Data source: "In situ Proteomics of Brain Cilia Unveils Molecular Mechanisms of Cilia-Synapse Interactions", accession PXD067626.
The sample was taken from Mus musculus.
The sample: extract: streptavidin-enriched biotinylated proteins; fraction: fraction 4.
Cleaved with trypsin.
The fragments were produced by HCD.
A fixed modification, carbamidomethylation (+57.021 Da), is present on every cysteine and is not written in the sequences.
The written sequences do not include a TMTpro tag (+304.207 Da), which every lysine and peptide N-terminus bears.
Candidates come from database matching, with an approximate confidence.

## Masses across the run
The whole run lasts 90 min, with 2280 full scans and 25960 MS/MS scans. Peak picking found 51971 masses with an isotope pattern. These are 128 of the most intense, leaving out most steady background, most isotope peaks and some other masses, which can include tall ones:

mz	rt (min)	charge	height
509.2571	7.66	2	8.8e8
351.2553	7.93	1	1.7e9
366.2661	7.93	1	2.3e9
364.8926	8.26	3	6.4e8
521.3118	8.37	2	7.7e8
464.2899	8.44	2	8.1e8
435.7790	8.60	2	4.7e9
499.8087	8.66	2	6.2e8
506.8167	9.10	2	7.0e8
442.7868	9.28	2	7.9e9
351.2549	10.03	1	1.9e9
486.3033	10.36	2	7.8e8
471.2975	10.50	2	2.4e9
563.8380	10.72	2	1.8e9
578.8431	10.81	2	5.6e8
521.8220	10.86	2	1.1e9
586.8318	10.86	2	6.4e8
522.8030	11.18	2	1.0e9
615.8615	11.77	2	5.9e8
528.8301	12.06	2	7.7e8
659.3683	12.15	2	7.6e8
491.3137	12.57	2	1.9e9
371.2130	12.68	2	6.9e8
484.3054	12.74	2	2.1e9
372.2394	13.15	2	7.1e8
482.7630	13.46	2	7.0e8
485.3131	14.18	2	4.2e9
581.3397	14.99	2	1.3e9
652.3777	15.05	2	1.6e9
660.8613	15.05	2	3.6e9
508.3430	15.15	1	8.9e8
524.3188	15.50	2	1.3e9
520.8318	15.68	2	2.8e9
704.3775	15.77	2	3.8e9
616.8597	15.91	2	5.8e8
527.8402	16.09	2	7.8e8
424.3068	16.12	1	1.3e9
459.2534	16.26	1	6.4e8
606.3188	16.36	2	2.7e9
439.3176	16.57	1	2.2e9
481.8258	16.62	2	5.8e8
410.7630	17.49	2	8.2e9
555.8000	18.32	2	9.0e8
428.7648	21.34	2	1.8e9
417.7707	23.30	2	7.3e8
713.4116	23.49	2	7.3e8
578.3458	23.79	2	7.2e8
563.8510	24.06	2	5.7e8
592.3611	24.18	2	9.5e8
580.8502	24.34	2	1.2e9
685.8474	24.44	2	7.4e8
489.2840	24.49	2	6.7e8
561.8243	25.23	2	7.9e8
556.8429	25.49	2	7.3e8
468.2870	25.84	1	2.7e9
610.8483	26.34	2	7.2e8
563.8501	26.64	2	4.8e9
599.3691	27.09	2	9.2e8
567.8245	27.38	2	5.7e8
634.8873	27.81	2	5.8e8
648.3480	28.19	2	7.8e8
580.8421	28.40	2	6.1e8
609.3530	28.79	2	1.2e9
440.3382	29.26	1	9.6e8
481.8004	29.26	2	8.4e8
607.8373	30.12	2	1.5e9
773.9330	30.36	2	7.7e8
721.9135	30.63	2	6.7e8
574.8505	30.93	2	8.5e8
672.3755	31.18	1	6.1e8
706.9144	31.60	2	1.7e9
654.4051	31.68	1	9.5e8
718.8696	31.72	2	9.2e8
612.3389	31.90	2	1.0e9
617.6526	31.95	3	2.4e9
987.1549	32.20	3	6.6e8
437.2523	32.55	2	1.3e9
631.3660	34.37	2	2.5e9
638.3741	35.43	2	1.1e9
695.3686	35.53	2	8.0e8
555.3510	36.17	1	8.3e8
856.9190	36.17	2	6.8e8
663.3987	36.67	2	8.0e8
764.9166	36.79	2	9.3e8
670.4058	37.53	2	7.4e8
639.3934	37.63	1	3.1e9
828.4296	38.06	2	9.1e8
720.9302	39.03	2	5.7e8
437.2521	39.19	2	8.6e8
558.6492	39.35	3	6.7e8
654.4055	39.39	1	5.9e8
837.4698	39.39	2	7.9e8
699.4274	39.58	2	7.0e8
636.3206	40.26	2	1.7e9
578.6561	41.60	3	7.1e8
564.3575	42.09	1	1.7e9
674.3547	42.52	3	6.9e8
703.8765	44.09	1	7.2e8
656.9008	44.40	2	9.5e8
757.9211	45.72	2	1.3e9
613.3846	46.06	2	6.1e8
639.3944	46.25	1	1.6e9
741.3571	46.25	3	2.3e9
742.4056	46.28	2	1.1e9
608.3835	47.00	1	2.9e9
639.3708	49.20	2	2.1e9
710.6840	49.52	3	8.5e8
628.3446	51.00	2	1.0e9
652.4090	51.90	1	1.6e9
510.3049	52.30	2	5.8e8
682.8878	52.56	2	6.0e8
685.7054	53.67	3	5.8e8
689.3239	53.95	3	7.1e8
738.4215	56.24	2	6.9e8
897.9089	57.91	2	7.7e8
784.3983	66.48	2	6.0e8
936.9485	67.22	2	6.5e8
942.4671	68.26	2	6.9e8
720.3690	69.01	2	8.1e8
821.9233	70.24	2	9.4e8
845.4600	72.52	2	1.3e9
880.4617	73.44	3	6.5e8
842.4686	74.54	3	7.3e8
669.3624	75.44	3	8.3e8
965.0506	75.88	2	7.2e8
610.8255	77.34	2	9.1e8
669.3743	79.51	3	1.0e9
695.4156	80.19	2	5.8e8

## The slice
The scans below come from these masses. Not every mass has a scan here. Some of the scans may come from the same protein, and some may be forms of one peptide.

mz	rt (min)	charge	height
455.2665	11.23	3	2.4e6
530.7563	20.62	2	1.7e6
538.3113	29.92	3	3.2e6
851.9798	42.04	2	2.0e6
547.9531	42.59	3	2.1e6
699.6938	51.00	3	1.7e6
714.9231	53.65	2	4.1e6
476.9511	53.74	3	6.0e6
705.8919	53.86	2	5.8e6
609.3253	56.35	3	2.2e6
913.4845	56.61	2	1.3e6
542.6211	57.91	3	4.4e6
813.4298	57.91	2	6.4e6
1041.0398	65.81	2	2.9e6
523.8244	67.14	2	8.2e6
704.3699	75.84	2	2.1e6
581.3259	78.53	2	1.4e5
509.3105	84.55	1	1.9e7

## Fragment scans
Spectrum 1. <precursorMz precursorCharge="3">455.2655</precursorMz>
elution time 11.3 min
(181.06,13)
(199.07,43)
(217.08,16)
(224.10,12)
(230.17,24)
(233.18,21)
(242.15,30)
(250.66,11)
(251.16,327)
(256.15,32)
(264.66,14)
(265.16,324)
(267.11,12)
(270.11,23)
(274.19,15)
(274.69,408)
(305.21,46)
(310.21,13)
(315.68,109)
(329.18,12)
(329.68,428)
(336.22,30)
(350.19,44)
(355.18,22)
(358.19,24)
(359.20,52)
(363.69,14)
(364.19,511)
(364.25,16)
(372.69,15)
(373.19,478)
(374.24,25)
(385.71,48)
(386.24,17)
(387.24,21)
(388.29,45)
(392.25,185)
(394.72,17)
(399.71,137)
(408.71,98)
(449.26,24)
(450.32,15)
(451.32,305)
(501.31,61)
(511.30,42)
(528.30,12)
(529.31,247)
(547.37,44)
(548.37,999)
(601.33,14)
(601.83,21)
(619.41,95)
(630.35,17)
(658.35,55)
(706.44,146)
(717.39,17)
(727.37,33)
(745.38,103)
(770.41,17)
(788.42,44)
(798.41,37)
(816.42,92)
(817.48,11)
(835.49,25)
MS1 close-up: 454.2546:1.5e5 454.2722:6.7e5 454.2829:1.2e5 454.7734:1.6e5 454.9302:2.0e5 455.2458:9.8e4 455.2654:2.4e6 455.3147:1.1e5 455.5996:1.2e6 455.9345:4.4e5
Assigned peaks:
- 451.32: y1+ +K
- 548.37: y2+ +P
- 274.69: y2++
- 619.41: y3+ +A
- 310.21: y3++
- 706.44: y4+ +S
- 835.49: y5+ +E
- 392.25: b1+ +S
- 529.31: b2+ +H
- 265.16: b2++
- 658.35: b3+ +E
- 329.68: b3++
- 745.38: b4+ +S
- 373.19: b4++
- 816.42: b5+ +A
- 408.71: b5++
- 817.48: y5-H2O+
- 511.30: b2-H2O+
- 256.15: b2-H2O++
- 727.37: b4-H2O+
- 364.19: b4-H2O++
- 798.41: b5-H2O+
- 399.71: b5-H2O++
- 364.25: a1+
- 501.31: a2+
- 630.35: a3+
- 717.39: a4+
- 788.42: a5+
- 449.26: prec-H2O+++
- 199.07: int. ES-H2O
- 217.08: int. ES
- 267.11: int. HE
- 305.21: cleaved tag
Match: SHESAPK
P(correct): 0.99
Runners-up: n/a

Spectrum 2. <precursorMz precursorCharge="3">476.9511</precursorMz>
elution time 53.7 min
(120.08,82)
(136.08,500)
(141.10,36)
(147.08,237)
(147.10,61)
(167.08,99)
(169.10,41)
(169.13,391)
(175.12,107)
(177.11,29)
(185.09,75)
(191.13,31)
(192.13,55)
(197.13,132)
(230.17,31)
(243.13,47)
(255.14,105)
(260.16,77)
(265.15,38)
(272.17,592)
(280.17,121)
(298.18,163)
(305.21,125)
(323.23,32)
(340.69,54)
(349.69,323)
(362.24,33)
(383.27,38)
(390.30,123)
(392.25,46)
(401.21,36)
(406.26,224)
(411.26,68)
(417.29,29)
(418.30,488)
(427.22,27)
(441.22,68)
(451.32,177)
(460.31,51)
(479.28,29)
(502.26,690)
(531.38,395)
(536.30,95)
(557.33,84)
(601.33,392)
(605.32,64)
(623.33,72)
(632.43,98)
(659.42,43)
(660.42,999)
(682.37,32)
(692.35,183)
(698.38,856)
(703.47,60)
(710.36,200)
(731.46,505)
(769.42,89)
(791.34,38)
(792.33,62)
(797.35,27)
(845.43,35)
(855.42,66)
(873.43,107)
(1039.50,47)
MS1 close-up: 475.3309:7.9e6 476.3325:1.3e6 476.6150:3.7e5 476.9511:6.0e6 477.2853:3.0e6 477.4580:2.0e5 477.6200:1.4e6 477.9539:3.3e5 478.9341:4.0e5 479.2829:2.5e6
Assigned peaks:
- 175.12: y1+ +R
- 272.17: y2+ +P
- 401.21: y3+ +E
- 502.26: y4+ +T
- 601.33: y5+ +V
- 698.38: y6+ +P
- 349.69: y6++
- 769.42: y7+ +A
- 418.30: b1+ +I
- 531.38: b2+ +L
- 660.42: b3+ +E
- 731.46: b4+ +A
- 255.14: y2-NH3+
- 340.69: y6-H2O++
- 441.22: y8-NH3++
- 390.30: a1+
- 632.43: a3+
- 703.47: a4+
- 141.10: int. AP-CO
- 169.10: int. AP
- 169.13: int. PV-CO
- 197.13: int. PV
- 243.13: int. LE
- 280.17: int. PVT-H2O
- 298.18: int. PVT
- 427.22: int. PVTE
- 305.21: cleaved tag
Match: ILEAPVTEPR
P(correct): 0.99
Runners-up: n/a

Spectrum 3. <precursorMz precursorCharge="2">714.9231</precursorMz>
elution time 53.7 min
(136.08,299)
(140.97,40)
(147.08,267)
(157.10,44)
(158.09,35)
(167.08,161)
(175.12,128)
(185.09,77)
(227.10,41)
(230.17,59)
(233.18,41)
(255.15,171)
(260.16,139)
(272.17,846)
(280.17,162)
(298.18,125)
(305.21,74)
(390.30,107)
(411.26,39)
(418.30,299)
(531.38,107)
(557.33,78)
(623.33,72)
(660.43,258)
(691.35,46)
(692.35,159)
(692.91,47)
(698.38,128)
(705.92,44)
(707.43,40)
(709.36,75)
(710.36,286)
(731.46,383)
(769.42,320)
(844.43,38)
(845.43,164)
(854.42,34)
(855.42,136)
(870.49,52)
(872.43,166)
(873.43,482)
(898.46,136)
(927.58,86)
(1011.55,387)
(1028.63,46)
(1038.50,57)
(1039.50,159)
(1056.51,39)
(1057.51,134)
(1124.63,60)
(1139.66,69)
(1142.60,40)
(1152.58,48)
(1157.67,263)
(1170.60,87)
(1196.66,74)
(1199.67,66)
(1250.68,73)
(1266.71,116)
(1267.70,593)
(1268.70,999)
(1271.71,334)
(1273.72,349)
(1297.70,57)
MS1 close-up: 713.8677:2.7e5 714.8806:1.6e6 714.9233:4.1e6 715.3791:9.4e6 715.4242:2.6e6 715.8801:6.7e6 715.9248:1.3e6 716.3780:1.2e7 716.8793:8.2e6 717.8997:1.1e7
Same neutral mass as scan 2, at another charge and at about the same time. Shared peaks include scan 2's b1+, b2+, b3+, b4+, y1+, y2+, y6+ and y7+.
Assigned peaks:
- 175.12: y1+ +R
- 272.17: y2+ +P
- 698.38: y6+
- 769.42: y7+ +A
- 898.46: y8+ +E
- 1011.55: y9+ +L
- 418.30: b1+ +I
- 531.38: b2+ +L
- 660.43: b3+ +E
- 731.46: b4+ +A
- 927.58: b6+ +PV
- 1028.63: b7+ +T
- 1157.67: b8+ +E
- 158.09: y1-NH3+
- 255.15: y2-NH3+
- 1139.66: b8-H2O+
- 390.30: a1+
- 705.92: prec-H2O++
- 280.17: int. PVT-H2O
- 298.18: int. PVT
- 305.21: cleaved tag
Match: ILEAPVTEPR
P(correct): 0.99
Runners-up: n/a

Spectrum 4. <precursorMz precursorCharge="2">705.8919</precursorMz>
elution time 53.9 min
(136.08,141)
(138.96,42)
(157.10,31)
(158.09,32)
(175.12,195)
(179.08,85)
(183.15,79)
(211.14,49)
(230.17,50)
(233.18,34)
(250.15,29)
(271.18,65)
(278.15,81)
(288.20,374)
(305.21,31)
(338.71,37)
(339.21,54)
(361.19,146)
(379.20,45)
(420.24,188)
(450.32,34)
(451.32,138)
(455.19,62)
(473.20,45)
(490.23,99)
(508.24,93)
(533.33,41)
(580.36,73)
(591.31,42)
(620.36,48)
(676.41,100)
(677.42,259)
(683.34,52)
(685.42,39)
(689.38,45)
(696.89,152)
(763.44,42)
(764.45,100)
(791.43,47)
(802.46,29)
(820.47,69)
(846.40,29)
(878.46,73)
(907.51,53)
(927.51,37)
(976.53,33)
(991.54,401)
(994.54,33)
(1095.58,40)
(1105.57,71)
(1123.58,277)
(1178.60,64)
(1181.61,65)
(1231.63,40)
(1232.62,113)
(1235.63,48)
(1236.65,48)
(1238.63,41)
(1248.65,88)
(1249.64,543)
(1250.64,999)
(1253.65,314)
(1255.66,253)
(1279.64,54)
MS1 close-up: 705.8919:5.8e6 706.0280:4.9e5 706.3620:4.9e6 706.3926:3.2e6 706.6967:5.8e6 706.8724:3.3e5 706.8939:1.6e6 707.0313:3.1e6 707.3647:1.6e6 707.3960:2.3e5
Assigned peaks:
- 175.12: y1+ +R
- 288.20: y2+ +I
- 591.31: y5+ +SSE
- 791.43: y7+ +SI
- 878.46: y8+ +S
- 991.54: y9+ +L
- 420.24: b1+ +D
- 533.33: b2+ +L
- 620.36: b3+ +S
- 820.47: b5+ +SI
- 907.51: b6+ +S
- 994.54: b7+ +S
- 1123.58: b8+ +E
- 158.09: y1-NH3+
- 271.18: y2-NH3+
- 689.38: b4-H2O+
- 802.46: b5-H2O+
- 976.53: b7-H2O+
- 1105.57: b8-H2O+
- 1095.58: a8+
- 696.89: prec-H2O++
- 305.21: cleaved tag
Match: DLSSISSEIR
P(correct): 0.99
Runners-up: n/a

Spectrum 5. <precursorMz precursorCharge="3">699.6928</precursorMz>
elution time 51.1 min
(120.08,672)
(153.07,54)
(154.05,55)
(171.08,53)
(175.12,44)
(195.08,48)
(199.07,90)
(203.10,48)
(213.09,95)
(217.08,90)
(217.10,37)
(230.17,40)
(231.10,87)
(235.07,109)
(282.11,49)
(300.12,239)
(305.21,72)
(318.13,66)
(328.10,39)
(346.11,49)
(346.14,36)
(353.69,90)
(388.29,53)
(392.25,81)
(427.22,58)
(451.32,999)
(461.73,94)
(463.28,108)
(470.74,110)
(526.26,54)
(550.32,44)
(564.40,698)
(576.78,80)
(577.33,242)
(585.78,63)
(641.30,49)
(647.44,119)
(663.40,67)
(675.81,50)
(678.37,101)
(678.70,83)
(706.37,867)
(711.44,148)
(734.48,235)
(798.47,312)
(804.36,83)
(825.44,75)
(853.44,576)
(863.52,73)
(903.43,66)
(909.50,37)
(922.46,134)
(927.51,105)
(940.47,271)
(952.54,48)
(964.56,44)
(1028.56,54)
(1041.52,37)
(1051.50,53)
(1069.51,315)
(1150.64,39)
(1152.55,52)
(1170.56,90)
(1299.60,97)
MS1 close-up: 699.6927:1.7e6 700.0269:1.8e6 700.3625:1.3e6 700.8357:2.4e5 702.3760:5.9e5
Assigned peaks:
- 451.32: y1+ +K
- 564.40: y2+ +L
- 711.44: y3+ +M(ox)
- 798.47: y4+ +S
- 927.51: y5+ +E
- 1028.56: y6+ +T
- 392.25: b1+ +S
- 463.28: b2+ +A
- 577.33: b3+ +N
- 706.37: b4+ +E
- 853.44: b5+ +F
- 940.47: b6+ +S
- 1069.51: b7+ +E
- 1170.56: b8+ +T
- 1299.60: b9+ +E
- 647.44: y3-CH4SO+
- 734.48: y4-CH4SO+
- 863.52: y5-CH4SO+
- 909.50: y5-H2O+
- 964.56: y6-CH4SO+
- 922.46: b6-H2O+
- 1051.50: b7-H2O+
- 1152.55: b8-H2O+
- 678.37: a4+
- 825.44: a5+
- 1041.52: a7+
- 199.07: int. SE-H2O
- 203.10: int. ET-CO
- 213.09: int. ET-H2O
- 217.08: int. SE
- 231.10: int. ET
- 235.07: int. SM(ox)
- 300.12: int. SET-H2O
- 318.13: int. SET
- 120.08: F immonium
- 305.21: cleaved tag
Match: SANEFSETESM(ox)LK
P(correct): 0.99
Runners-up: n/a

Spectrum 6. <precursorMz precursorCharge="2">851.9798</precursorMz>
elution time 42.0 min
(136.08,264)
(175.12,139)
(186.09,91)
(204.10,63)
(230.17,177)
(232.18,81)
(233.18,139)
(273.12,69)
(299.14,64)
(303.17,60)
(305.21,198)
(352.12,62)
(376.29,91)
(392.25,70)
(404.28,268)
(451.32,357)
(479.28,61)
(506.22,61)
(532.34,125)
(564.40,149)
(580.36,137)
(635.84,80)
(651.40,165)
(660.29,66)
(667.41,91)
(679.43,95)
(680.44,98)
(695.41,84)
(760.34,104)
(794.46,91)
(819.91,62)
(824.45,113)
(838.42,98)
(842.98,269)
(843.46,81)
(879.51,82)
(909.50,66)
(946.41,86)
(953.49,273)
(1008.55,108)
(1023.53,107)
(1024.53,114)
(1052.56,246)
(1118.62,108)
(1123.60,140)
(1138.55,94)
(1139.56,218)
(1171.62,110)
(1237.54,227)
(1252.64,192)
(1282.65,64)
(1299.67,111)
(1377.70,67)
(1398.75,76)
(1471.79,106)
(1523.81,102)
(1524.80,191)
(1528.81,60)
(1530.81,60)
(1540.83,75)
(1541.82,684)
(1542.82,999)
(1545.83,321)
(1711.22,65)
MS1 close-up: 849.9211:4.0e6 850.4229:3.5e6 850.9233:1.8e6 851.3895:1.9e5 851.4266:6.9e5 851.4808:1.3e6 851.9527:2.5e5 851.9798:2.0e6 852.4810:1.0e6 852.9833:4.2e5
Assigned peaks:
- 451.32: y1+ +K
- 580.36: y2+ +E
- 651.40: y3+ +A
- 879.51: y5+ +EV
- 1008.55: y6+ +E
- 1171.62: y7+ +Y
- 1299.67: y8+ +Q
- 404.28: b1+ +V
- 532.34: b2+ +Q
- 695.41: b3+ +Y
- 824.45: b4+ +E
- 953.49: b5+ +E
- 1052.56: b6+ +V
- 1123.60: b7+ +A
- 1252.64: b8+ +E
- 1282.65: y8-NH3+
- 376.29: a1+
- 667.41: a3+
- 842.98: prec-H2O++
- 843.46: prec-NH3++
- 136.08: Y immonium
- 305.21: cleaved tag
Match: VQYEEVAEK
P(correct): 0.99
Runners-up: n/a

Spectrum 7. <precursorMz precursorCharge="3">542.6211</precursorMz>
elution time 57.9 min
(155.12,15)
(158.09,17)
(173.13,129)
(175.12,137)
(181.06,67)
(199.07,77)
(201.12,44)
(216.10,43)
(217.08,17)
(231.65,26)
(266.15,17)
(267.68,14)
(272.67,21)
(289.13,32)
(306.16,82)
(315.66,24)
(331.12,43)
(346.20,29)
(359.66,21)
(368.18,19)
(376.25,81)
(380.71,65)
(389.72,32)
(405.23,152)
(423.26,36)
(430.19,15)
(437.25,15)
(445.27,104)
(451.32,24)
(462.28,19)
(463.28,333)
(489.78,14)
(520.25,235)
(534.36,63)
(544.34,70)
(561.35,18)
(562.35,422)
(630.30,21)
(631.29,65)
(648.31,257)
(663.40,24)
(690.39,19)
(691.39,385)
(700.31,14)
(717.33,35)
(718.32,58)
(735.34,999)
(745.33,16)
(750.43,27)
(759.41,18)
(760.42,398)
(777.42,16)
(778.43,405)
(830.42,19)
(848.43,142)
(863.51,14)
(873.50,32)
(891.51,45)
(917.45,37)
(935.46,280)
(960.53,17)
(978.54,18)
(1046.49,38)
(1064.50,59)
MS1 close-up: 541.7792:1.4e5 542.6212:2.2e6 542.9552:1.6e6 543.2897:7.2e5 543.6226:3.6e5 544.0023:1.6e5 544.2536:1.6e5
Assigned peaks:
- 175.12: y1+ +R
- 306.16: y2+ +M
- 405.23: y3+ +V
- 520.25: y4+ +D
- 648.31: y5+ +Q
- 735.34: y6+ +S
- 368.18: y6++
- 848.43: y7+ +L
- 935.46: y8+ +S
- 1064.50: y9+ +E
- 376.25: b1+ +A
- 463.28: b2+ +S
- 562.35: b3+ +V
- 691.39: b4+ +E
- 778.43: b5+ +S
- 891.51: b6+ +L
- 978.54: b7+ +S
- 158.09: y1-NH3+
- 289.13: y2-NH3+
- 630.30: y5-H2O+
- 631.29: y5-NH3+
- 315.66: y5-H2O++
- 717.33: y6-H2O+
- 718.32: y6-NH3+
- 359.66: y6-NH3++
- 830.42: y7-H2O+
- 917.45: y8-H2O+
- 1046.49: y9-H2O+
- 445.27: b2-H2O+
- 544.34: b3-H2O+
- 760.42: b5-H2O+
- 873.50: b6-H2O+
- 960.53: b7-H2O+
- 534.36: a3+
- 663.40: a4+
- 750.43: a5+
- 863.51: a6+
- 173.13: int. SL-CO
- 199.07: int. ES-H2O
- 201.12: int. SL
- 216.10: int. SQ
- 217.08: int. ES
- 331.12: int. SQD
- 430.19: int. SQDV
Match: ASVESLSQDVMR
P(correct): 0.99
Runners-up: n/a

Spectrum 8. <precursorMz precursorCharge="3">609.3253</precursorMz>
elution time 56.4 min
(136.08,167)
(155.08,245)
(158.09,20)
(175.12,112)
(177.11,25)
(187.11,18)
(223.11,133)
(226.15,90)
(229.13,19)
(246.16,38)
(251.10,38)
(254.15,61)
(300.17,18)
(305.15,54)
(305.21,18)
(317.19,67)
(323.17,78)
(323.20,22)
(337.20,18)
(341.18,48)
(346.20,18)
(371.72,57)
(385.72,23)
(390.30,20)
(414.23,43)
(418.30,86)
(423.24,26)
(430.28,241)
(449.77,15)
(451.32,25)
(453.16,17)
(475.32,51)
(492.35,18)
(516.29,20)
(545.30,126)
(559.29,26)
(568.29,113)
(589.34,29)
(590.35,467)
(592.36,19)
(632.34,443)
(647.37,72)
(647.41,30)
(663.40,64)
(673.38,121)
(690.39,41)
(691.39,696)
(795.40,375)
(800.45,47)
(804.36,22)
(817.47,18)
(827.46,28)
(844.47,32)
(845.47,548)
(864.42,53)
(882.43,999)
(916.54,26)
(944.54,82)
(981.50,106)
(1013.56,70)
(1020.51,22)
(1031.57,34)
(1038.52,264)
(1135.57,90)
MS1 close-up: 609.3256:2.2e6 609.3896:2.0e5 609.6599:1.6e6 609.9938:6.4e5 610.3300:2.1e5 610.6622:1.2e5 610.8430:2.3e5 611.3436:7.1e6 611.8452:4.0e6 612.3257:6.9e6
Assigned peaks:
- 175.12: y1+ +R
- 246.16: y2+ +A
- 317.19: y3+ +A
- 430.28: y4+ +I
- 545.30: y5+ +D
- 632.34: y6+ +S
- 795.40: y7+ +Y
- 882.43: y8+ +S
- 981.50: y9+ +V
- 1038.52: y10+ +G
- 1135.57: y11+ +P
- 568.29: y11++
- 418.30: b1+ +L
- 475.32: b2+ +G
- 590.35: b3+ +D
- 691.39: b4+ +T
- 845.47: b6+ +PG
- 944.54: b7+ +V
- 1031.57: b8+ +S
- 158.09: y1-NH3+
- 229.13: y2-NH3+
- 300.17: y3-NH3+
- 864.42: y8-H2O+
- 1020.51: y10-H2O+
- 559.29: y11-H2O++
- 673.38: b4-H2O+
- 827.46: b6-H2O+
- 1013.56: b8-H2O+
- 390.30: a1+
- 663.40: a4+
- 817.47: a6+
- 916.54: a7+
- 155.08: int. PG
- 187.11: int. VS
- 223.11: int. SY-CO
- 251.10: int. SY
- 254.15: int. PGV
- 341.18: int. PGVS
- 453.16: int. SYSD
- 136.08: Y immonium
- 305.21: cleaved tag
Match: LGDTPGVSYSDIAAR
P(correct): 0.99
Runners-up: n/a

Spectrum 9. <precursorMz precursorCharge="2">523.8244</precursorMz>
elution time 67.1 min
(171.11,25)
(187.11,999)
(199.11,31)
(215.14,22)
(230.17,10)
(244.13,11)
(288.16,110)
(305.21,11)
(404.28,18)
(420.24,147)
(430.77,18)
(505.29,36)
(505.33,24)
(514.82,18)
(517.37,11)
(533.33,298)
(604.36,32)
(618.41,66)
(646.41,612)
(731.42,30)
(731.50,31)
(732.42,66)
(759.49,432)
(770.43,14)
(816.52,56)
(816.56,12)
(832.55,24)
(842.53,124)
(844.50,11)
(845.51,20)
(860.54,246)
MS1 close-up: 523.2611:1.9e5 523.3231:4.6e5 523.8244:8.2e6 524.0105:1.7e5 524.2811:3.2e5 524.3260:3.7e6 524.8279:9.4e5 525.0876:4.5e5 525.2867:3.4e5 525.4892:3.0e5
Assigned peaks:
- 187.11: y2+ +PA
- 288.16: y3+ +T
- 420.24: b1+ +D
- 533.33: b2+ +L
- 646.41: b3+ +I
- 759.49: b4+ +I
- 860.54: b5+ +T
- 842.53: b5-H2O+
- 505.33: a2+
- 618.41: a3+
- 731.50: a4+
- 832.55: a5+
- 514.82: prec-H2O++
- 171.11: int. TP-CO
- 199.11: int. TP
- 215.14: int. IT
- 305.21: cleaved tag
Match: DLIITPA
P(correct): 0.95
Runners-up: n/a

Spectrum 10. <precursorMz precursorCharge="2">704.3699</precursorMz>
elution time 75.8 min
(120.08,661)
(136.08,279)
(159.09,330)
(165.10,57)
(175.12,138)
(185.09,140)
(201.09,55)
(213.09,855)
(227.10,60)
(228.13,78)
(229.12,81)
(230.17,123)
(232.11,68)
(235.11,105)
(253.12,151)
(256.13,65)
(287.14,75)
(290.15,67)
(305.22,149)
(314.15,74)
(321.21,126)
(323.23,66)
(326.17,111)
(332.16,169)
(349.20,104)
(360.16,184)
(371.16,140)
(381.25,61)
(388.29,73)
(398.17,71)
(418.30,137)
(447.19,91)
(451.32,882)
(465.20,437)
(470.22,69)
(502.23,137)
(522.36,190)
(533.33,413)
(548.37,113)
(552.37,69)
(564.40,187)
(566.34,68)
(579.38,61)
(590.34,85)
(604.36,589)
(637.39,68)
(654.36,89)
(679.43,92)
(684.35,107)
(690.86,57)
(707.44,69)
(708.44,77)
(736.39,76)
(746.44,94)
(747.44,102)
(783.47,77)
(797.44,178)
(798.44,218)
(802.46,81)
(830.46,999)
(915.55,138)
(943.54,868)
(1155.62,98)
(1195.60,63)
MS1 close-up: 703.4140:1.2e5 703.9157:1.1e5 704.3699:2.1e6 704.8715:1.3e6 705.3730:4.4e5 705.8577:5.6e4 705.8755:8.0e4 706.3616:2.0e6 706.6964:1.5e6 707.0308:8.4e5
Assigned peaks:
- 253.12: y2+ +FS
- 465.20: y4+ +PD
- 418.30: b1+ +L
- 533.33: b2+ +D
- 604.36: b3+ +A
- 830.46: b5+ +PE
- 943.54: b6+ +L
- 1155.62: b8+ +PD
- 235.11: y2-H2O+
- 447.19: y4-H2O+
- 802.46: a5+
- 915.55: a6+
- 326.17: int. LPD
- 360.16: int. PDF
- 120.08: F immonium
- 305.22: cleaved tag
Match: LDAPELPDFS
P(correct): 0.99
Runners-up: n/a

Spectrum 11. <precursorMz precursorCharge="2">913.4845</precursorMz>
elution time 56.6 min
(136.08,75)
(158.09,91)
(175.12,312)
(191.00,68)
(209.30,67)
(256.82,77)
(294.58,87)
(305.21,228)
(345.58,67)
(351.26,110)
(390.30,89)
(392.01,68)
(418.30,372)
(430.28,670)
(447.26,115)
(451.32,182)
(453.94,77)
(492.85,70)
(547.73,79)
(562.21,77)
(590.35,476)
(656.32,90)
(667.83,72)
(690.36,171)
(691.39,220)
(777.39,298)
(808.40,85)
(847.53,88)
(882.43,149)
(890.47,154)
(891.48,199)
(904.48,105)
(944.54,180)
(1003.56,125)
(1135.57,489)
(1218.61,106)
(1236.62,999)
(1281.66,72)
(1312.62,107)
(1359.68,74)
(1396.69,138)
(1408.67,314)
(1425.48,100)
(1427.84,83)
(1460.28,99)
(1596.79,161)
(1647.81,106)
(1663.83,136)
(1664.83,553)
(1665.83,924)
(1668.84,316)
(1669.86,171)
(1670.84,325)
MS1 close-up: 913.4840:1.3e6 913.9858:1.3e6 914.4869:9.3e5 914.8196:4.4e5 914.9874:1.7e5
The same neutral mass as scan 8, at another charge and at about the same time. Recurring here: scan 8's b1+, b3+, b4+, b7+, y1+, y4+, y8+ and y11+.
Assigned peaks:
- 175.12: y1+ +R
- 430.28: y4+ +IAA
- 882.43: y8+
- 1135.57: y11+ +PGV
- 1236.62: y12+ +T
- 1408.67: y14+ +GD
- 418.30: b1+ +L
- 590.35: b3+ +GD
- 691.39: b4+ +T
- 944.54: b7+ +PGV
- 1281.66: b10+ +SYS
- 1396.69: b11+ +D
- 158.09: y1-NH3+
- 777.39: y7-H2O+
- 1218.61: y12-H2O+
- 390.30: a1+
- 904.48: prec-H2O++
- 136.08: Y immonium
- 305.21: cleaved tag
Match: LGDTPGVSYSDIAAR
P(correct): 0.99
Runners-up: n/a

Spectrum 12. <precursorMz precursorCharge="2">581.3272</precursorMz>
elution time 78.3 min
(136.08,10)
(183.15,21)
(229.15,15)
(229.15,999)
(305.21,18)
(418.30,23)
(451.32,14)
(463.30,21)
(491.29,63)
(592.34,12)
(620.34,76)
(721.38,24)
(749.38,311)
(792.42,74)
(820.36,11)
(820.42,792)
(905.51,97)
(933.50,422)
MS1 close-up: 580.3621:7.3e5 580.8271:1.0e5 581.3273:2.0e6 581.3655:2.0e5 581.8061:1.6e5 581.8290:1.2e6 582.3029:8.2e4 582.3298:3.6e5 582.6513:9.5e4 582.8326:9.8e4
Assigned peaks:
- 229.15: y2+ +PL
- 491.29: b1+ +W
- 620.34: b2+ +E
- 749.38: b3+ +E
- 820.42: b4+ +A
- 933.50: b5+ +I
- 463.30: a1+
- 592.34: a2+
- 721.38: a3+
- 792.42: a4+
- 905.51: a5+
- 305.21: cleaved tag
Match: WEEAIPL
P(correct): 0.95
Runners-up: n/a

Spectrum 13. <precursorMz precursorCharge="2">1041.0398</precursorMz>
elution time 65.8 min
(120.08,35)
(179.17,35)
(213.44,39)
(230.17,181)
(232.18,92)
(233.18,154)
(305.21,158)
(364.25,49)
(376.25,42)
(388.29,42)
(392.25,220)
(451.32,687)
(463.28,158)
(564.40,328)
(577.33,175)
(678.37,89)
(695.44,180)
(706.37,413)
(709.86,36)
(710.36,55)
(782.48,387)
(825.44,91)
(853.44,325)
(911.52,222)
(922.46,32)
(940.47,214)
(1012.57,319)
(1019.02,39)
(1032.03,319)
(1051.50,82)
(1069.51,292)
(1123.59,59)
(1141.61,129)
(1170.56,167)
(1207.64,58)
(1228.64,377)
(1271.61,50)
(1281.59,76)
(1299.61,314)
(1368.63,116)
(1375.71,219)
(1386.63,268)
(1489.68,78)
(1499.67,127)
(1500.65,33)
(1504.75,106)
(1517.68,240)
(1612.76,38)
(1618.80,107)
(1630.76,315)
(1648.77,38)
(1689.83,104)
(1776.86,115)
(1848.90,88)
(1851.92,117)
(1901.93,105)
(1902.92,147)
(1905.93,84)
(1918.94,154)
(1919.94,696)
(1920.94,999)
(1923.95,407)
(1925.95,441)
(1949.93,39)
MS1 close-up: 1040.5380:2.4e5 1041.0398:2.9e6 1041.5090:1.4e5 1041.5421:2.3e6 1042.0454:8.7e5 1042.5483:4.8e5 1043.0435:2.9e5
Compared with scan 5, the neutral mass is about 15.99 Da lighter. Recurring here: that scan's b4+, b5+, b6+, b7+, b8+, b9+, y1+ and y2+. Shifted by that mass: scan 5's y3+ to 695.44, y4+ to 782.48, y5+ to 911.52, y6+ to 1012.57.
Assigned peaks:
- 451.32: y1+ +K
- 564.40: y2+ +L
- 695.44: y3+ +M
- 782.48: y4+ +S
- 911.52: y5+ +E
- 1012.57: y6+ +T
- 1141.61: y7+ +E
- 1228.64: y8+ +S
- 1375.71: y9+ +F
- 1504.75: y10+ +E
- 1618.80: y11+ +N
- 1689.83: y12+ +A
- 392.25: b1+ +S
- 463.28: b2+ +A
- 577.33: b3+ +N
- 706.37: b4+ +E
- 853.44: b5+ +F
- 940.47: b6+ +S
- 1069.51: b7+ +E
- 1170.56: b8+ +T
- 1299.61: b9+ +E
- 1386.63: b10+ +S
- 1517.68: b11+ +M
- 1630.76: b12+ +L
- 1123.59: y7-H2O+
- 922.46: b6-H2O+
- 1051.50: b7-H2O+
- 1281.59: b9-H2O+
- 1368.63: b10-H2O+
- 1499.67: b11-H2O+
- 1500.65: b11-NH3+
- 1612.76: b12-H2O+
- 364.25: a1+
- 678.37: a4+
- 825.44: a5+
- 1271.61: a9+
- 1489.68: a11+
- 1032.03: prec-H2O++
- 120.08: F immonium
- 305.21: cleaved tag
Match: SANEFSETESMLK
P(correct): 0.99
Runners-up: n/a

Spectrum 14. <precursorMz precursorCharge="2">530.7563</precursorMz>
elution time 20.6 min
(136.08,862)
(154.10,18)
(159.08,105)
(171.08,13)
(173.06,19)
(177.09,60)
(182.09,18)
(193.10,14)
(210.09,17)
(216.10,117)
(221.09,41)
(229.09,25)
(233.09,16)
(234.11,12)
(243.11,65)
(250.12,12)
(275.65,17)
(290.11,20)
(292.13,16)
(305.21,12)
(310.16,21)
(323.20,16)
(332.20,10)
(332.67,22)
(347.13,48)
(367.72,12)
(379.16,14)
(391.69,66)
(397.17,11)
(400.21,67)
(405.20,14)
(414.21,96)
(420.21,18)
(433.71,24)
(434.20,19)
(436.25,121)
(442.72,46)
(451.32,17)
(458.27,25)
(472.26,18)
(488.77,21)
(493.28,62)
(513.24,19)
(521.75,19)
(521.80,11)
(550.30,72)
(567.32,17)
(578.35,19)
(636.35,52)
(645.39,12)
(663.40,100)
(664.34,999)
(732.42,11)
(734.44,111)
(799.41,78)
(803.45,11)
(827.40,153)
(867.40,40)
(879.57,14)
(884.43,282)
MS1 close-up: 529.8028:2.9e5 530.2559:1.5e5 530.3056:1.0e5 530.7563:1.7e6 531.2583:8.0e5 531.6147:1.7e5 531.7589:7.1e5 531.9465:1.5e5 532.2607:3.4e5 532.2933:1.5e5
Assigned peaks:
- 177.09: y2+ +AS
- 234.11: y3+ +G
- 397.17: y4+ +Y
- 436.25: b1+ +M
- 493.28: b2+ +G
- 550.30: b3+ +G
- 664.34: b4+ +N
- 827.40: b5+ +Y
- 884.43: b6+ +G
- 159.08: y2-H2O+
- 216.10: y3-H2O+
- 379.16: y4-H2O+
- 867.40: b6-NH3+
- 636.35: a4+
- 799.41: a5+
- 521.75: prec-H2O++
- 193.10: int. YG-CO
- 221.09: int. YG
- 229.09: int. GGN
- 292.13: int. YGA
- 136.08: Y immonium
- 305.21: cleaved tag
Match: MGGNYGAS
P(correct): 0.99
Runners-up: n/a

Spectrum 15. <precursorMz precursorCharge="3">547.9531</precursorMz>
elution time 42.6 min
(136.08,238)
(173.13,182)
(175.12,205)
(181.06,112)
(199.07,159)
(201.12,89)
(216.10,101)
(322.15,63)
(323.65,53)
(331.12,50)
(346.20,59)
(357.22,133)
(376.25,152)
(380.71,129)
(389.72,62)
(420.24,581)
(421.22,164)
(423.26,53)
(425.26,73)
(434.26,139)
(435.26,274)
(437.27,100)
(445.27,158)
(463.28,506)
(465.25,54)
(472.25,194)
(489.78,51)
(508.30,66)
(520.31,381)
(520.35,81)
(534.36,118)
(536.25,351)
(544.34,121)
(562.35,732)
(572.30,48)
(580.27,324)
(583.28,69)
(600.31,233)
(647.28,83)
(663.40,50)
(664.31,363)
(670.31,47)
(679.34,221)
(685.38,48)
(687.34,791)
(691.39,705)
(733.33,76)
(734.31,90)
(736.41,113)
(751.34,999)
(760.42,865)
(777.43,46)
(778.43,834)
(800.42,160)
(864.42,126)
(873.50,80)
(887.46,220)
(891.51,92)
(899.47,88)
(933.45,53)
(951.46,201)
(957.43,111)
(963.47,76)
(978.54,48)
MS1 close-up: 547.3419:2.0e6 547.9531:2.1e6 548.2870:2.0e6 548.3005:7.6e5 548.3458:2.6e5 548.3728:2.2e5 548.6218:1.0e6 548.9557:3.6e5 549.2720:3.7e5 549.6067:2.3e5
Compared with scan 7, the neutral mass is about 16.00 Da heavier. Shared peaks include scan 7's b1+, b2+, b3+, b4+, b5+, b6+, b7+ and y1+. Shifted by that mass: that scan's y2+ to 322.15, y3+ to 421.22, y4+ to 536.25, y5+ to 664.31, y6+ to 751.34.
Assigned peaks:
- 175.12: y1+ +R
- 322.15: y2+ +M(ox)
- 421.22: y3+ +V
- 536.25: y4+ +D
- 664.31: y5+ +Q
- 751.34: y6+ +S
- 864.42: y7+ +L
- 951.46: y8+ +S
- 376.25: b1+ +A
- 463.28: b2+ +S
- 562.35: b3+ +V
- 691.39: b4+ +E
- 778.43: b5+ +S
- 891.51: b6+ +L
- 978.54: b7+ +S
- 357.22: y3-CH4SO+
- 472.25: y4-CH4SO+
- 600.31: y5-CH4SO+
- 647.28: y5-NH3+
- 323.65: y5-H2O++
- 687.34: y6-CH4SO+
- 733.33: y6-H2O+
- 734.31: y6-NH3+
- 800.42: y7-CH4SO+
- 887.46: y8-CH4SO+
- 933.45: y8-H2O+
- 445.27: b2-H2O+
- 544.34: b3-H2O+
- 760.42: b5-H2O+
- 873.50: b6-H2O+
- 534.36: a3+
- 663.40: a4+
- 173.13: int. SL-CO
- 201.12: int. SL
- 216.10: int. SQ
- 331.12: int. SQD
Match: ASVESLSQDVM(ox)R
P(correct): 0.99
Runners-up: n/a

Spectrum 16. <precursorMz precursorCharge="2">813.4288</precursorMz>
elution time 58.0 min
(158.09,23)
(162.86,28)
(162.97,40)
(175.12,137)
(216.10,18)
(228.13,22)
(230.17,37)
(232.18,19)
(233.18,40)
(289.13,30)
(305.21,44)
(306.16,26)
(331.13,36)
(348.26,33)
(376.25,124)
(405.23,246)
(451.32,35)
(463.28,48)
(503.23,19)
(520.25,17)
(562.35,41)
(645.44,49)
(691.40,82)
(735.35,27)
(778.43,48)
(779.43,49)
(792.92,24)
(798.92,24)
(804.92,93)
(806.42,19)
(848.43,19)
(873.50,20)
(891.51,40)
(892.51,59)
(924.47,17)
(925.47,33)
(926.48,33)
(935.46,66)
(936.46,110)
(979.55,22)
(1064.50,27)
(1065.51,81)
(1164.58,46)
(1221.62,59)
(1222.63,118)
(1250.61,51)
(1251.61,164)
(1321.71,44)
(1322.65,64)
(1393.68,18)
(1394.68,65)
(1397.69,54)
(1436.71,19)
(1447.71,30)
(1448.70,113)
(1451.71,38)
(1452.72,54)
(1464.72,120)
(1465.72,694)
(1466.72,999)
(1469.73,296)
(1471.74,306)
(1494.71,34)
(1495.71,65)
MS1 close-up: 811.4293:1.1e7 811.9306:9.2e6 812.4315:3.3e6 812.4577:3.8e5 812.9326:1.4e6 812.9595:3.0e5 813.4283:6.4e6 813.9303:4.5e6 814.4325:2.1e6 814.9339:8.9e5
Same neutral mass as scan 7, at another charge and at about the same time. Recurring here: that scan's y1+, y2+, y3+, y4+, y6+, y7+, y8+ and y9+.
Assigned peaks:
- 175.12: y1+ +R
- 306.16: y2+ +M
- 405.23: y3+ +V
- 520.25: y4+ +D
- 735.35: y6+ +SQ
- 848.43: y7+ +L
- 935.46: y8+ +S
- 1064.50: y9+ +E
- 1250.61: y11+ +SV
- 376.25: b1+ +A
- 463.28: b2+ +S
- 562.35: b3+ +V
- 691.40: b4+ +E
- 778.43: b5+ +S
- 891.51: b6+ +L
- 1221.62: b9+ +SQD
- 158.09: y1-NH3+
- 289.13: y2-NH3+
- 503.23: y4-NH3+
- 873.50: b6-H2O+
- 348.26: a1+
- 331.13: int. SQD
- 305.21: cleaved tag
Match: ASVESLSQDVMR
P(correct): 0.99
Runners-up: n/a

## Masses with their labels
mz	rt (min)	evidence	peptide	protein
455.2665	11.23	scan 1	SHESAPK	Pip4k2b
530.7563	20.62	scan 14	MGGNYGAS	Bcat1
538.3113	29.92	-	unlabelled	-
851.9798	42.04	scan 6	VQYEEVAEK	Vps52
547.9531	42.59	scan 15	ASVESLSQDVM(ox)R	Vps52
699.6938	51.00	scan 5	SANEFSETESM(ox)LK	Lta4h
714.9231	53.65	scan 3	ILEAPVTEPR	Vps52
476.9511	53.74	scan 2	ILEAPVTEPR	Vps52
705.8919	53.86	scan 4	DLSSISSEIR	Vps52
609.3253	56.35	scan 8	LGDTPGVSYSDIAAR	Vps16
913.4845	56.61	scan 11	LGDTPGVSYSDIAAR	Vps16
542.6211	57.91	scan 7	ASVESLSQDVMR	Vps52
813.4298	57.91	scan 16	ASVESLSQDVMR	Vps52
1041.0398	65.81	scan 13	SANEFSETESMLK	Lta4h
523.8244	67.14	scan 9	DLIITPA	Bcat1
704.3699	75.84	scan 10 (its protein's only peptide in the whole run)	LDAPELPDFS	Vps33b (rests on one peptide)
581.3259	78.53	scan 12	WEEAIPL	Lta4h
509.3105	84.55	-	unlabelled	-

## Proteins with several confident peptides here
- Scans 2, 3, 4, 6, 7, 15 and 16: 4 peptides of Vacuolar protein sorting-associated protein 52 homolog (Vps52, Q8C754). These scans cover residues 136-145, 185-194, 310-318 and 651-662 of its 723 residues.
- Scans 5, 12 and 13: 2 peptides of Leukotriene A-4 hydrolase (Lta4h, P24527). These scans cover residues 231-243 and 548-554 of its 611 residues.
- Scans 9 and 14: 2 peptides of Branched-chain-amino-acid aminotransferase, cytosolic (Bcat1, P24288). These scans cover residues 29-35 and 223-230 of its 386 residues.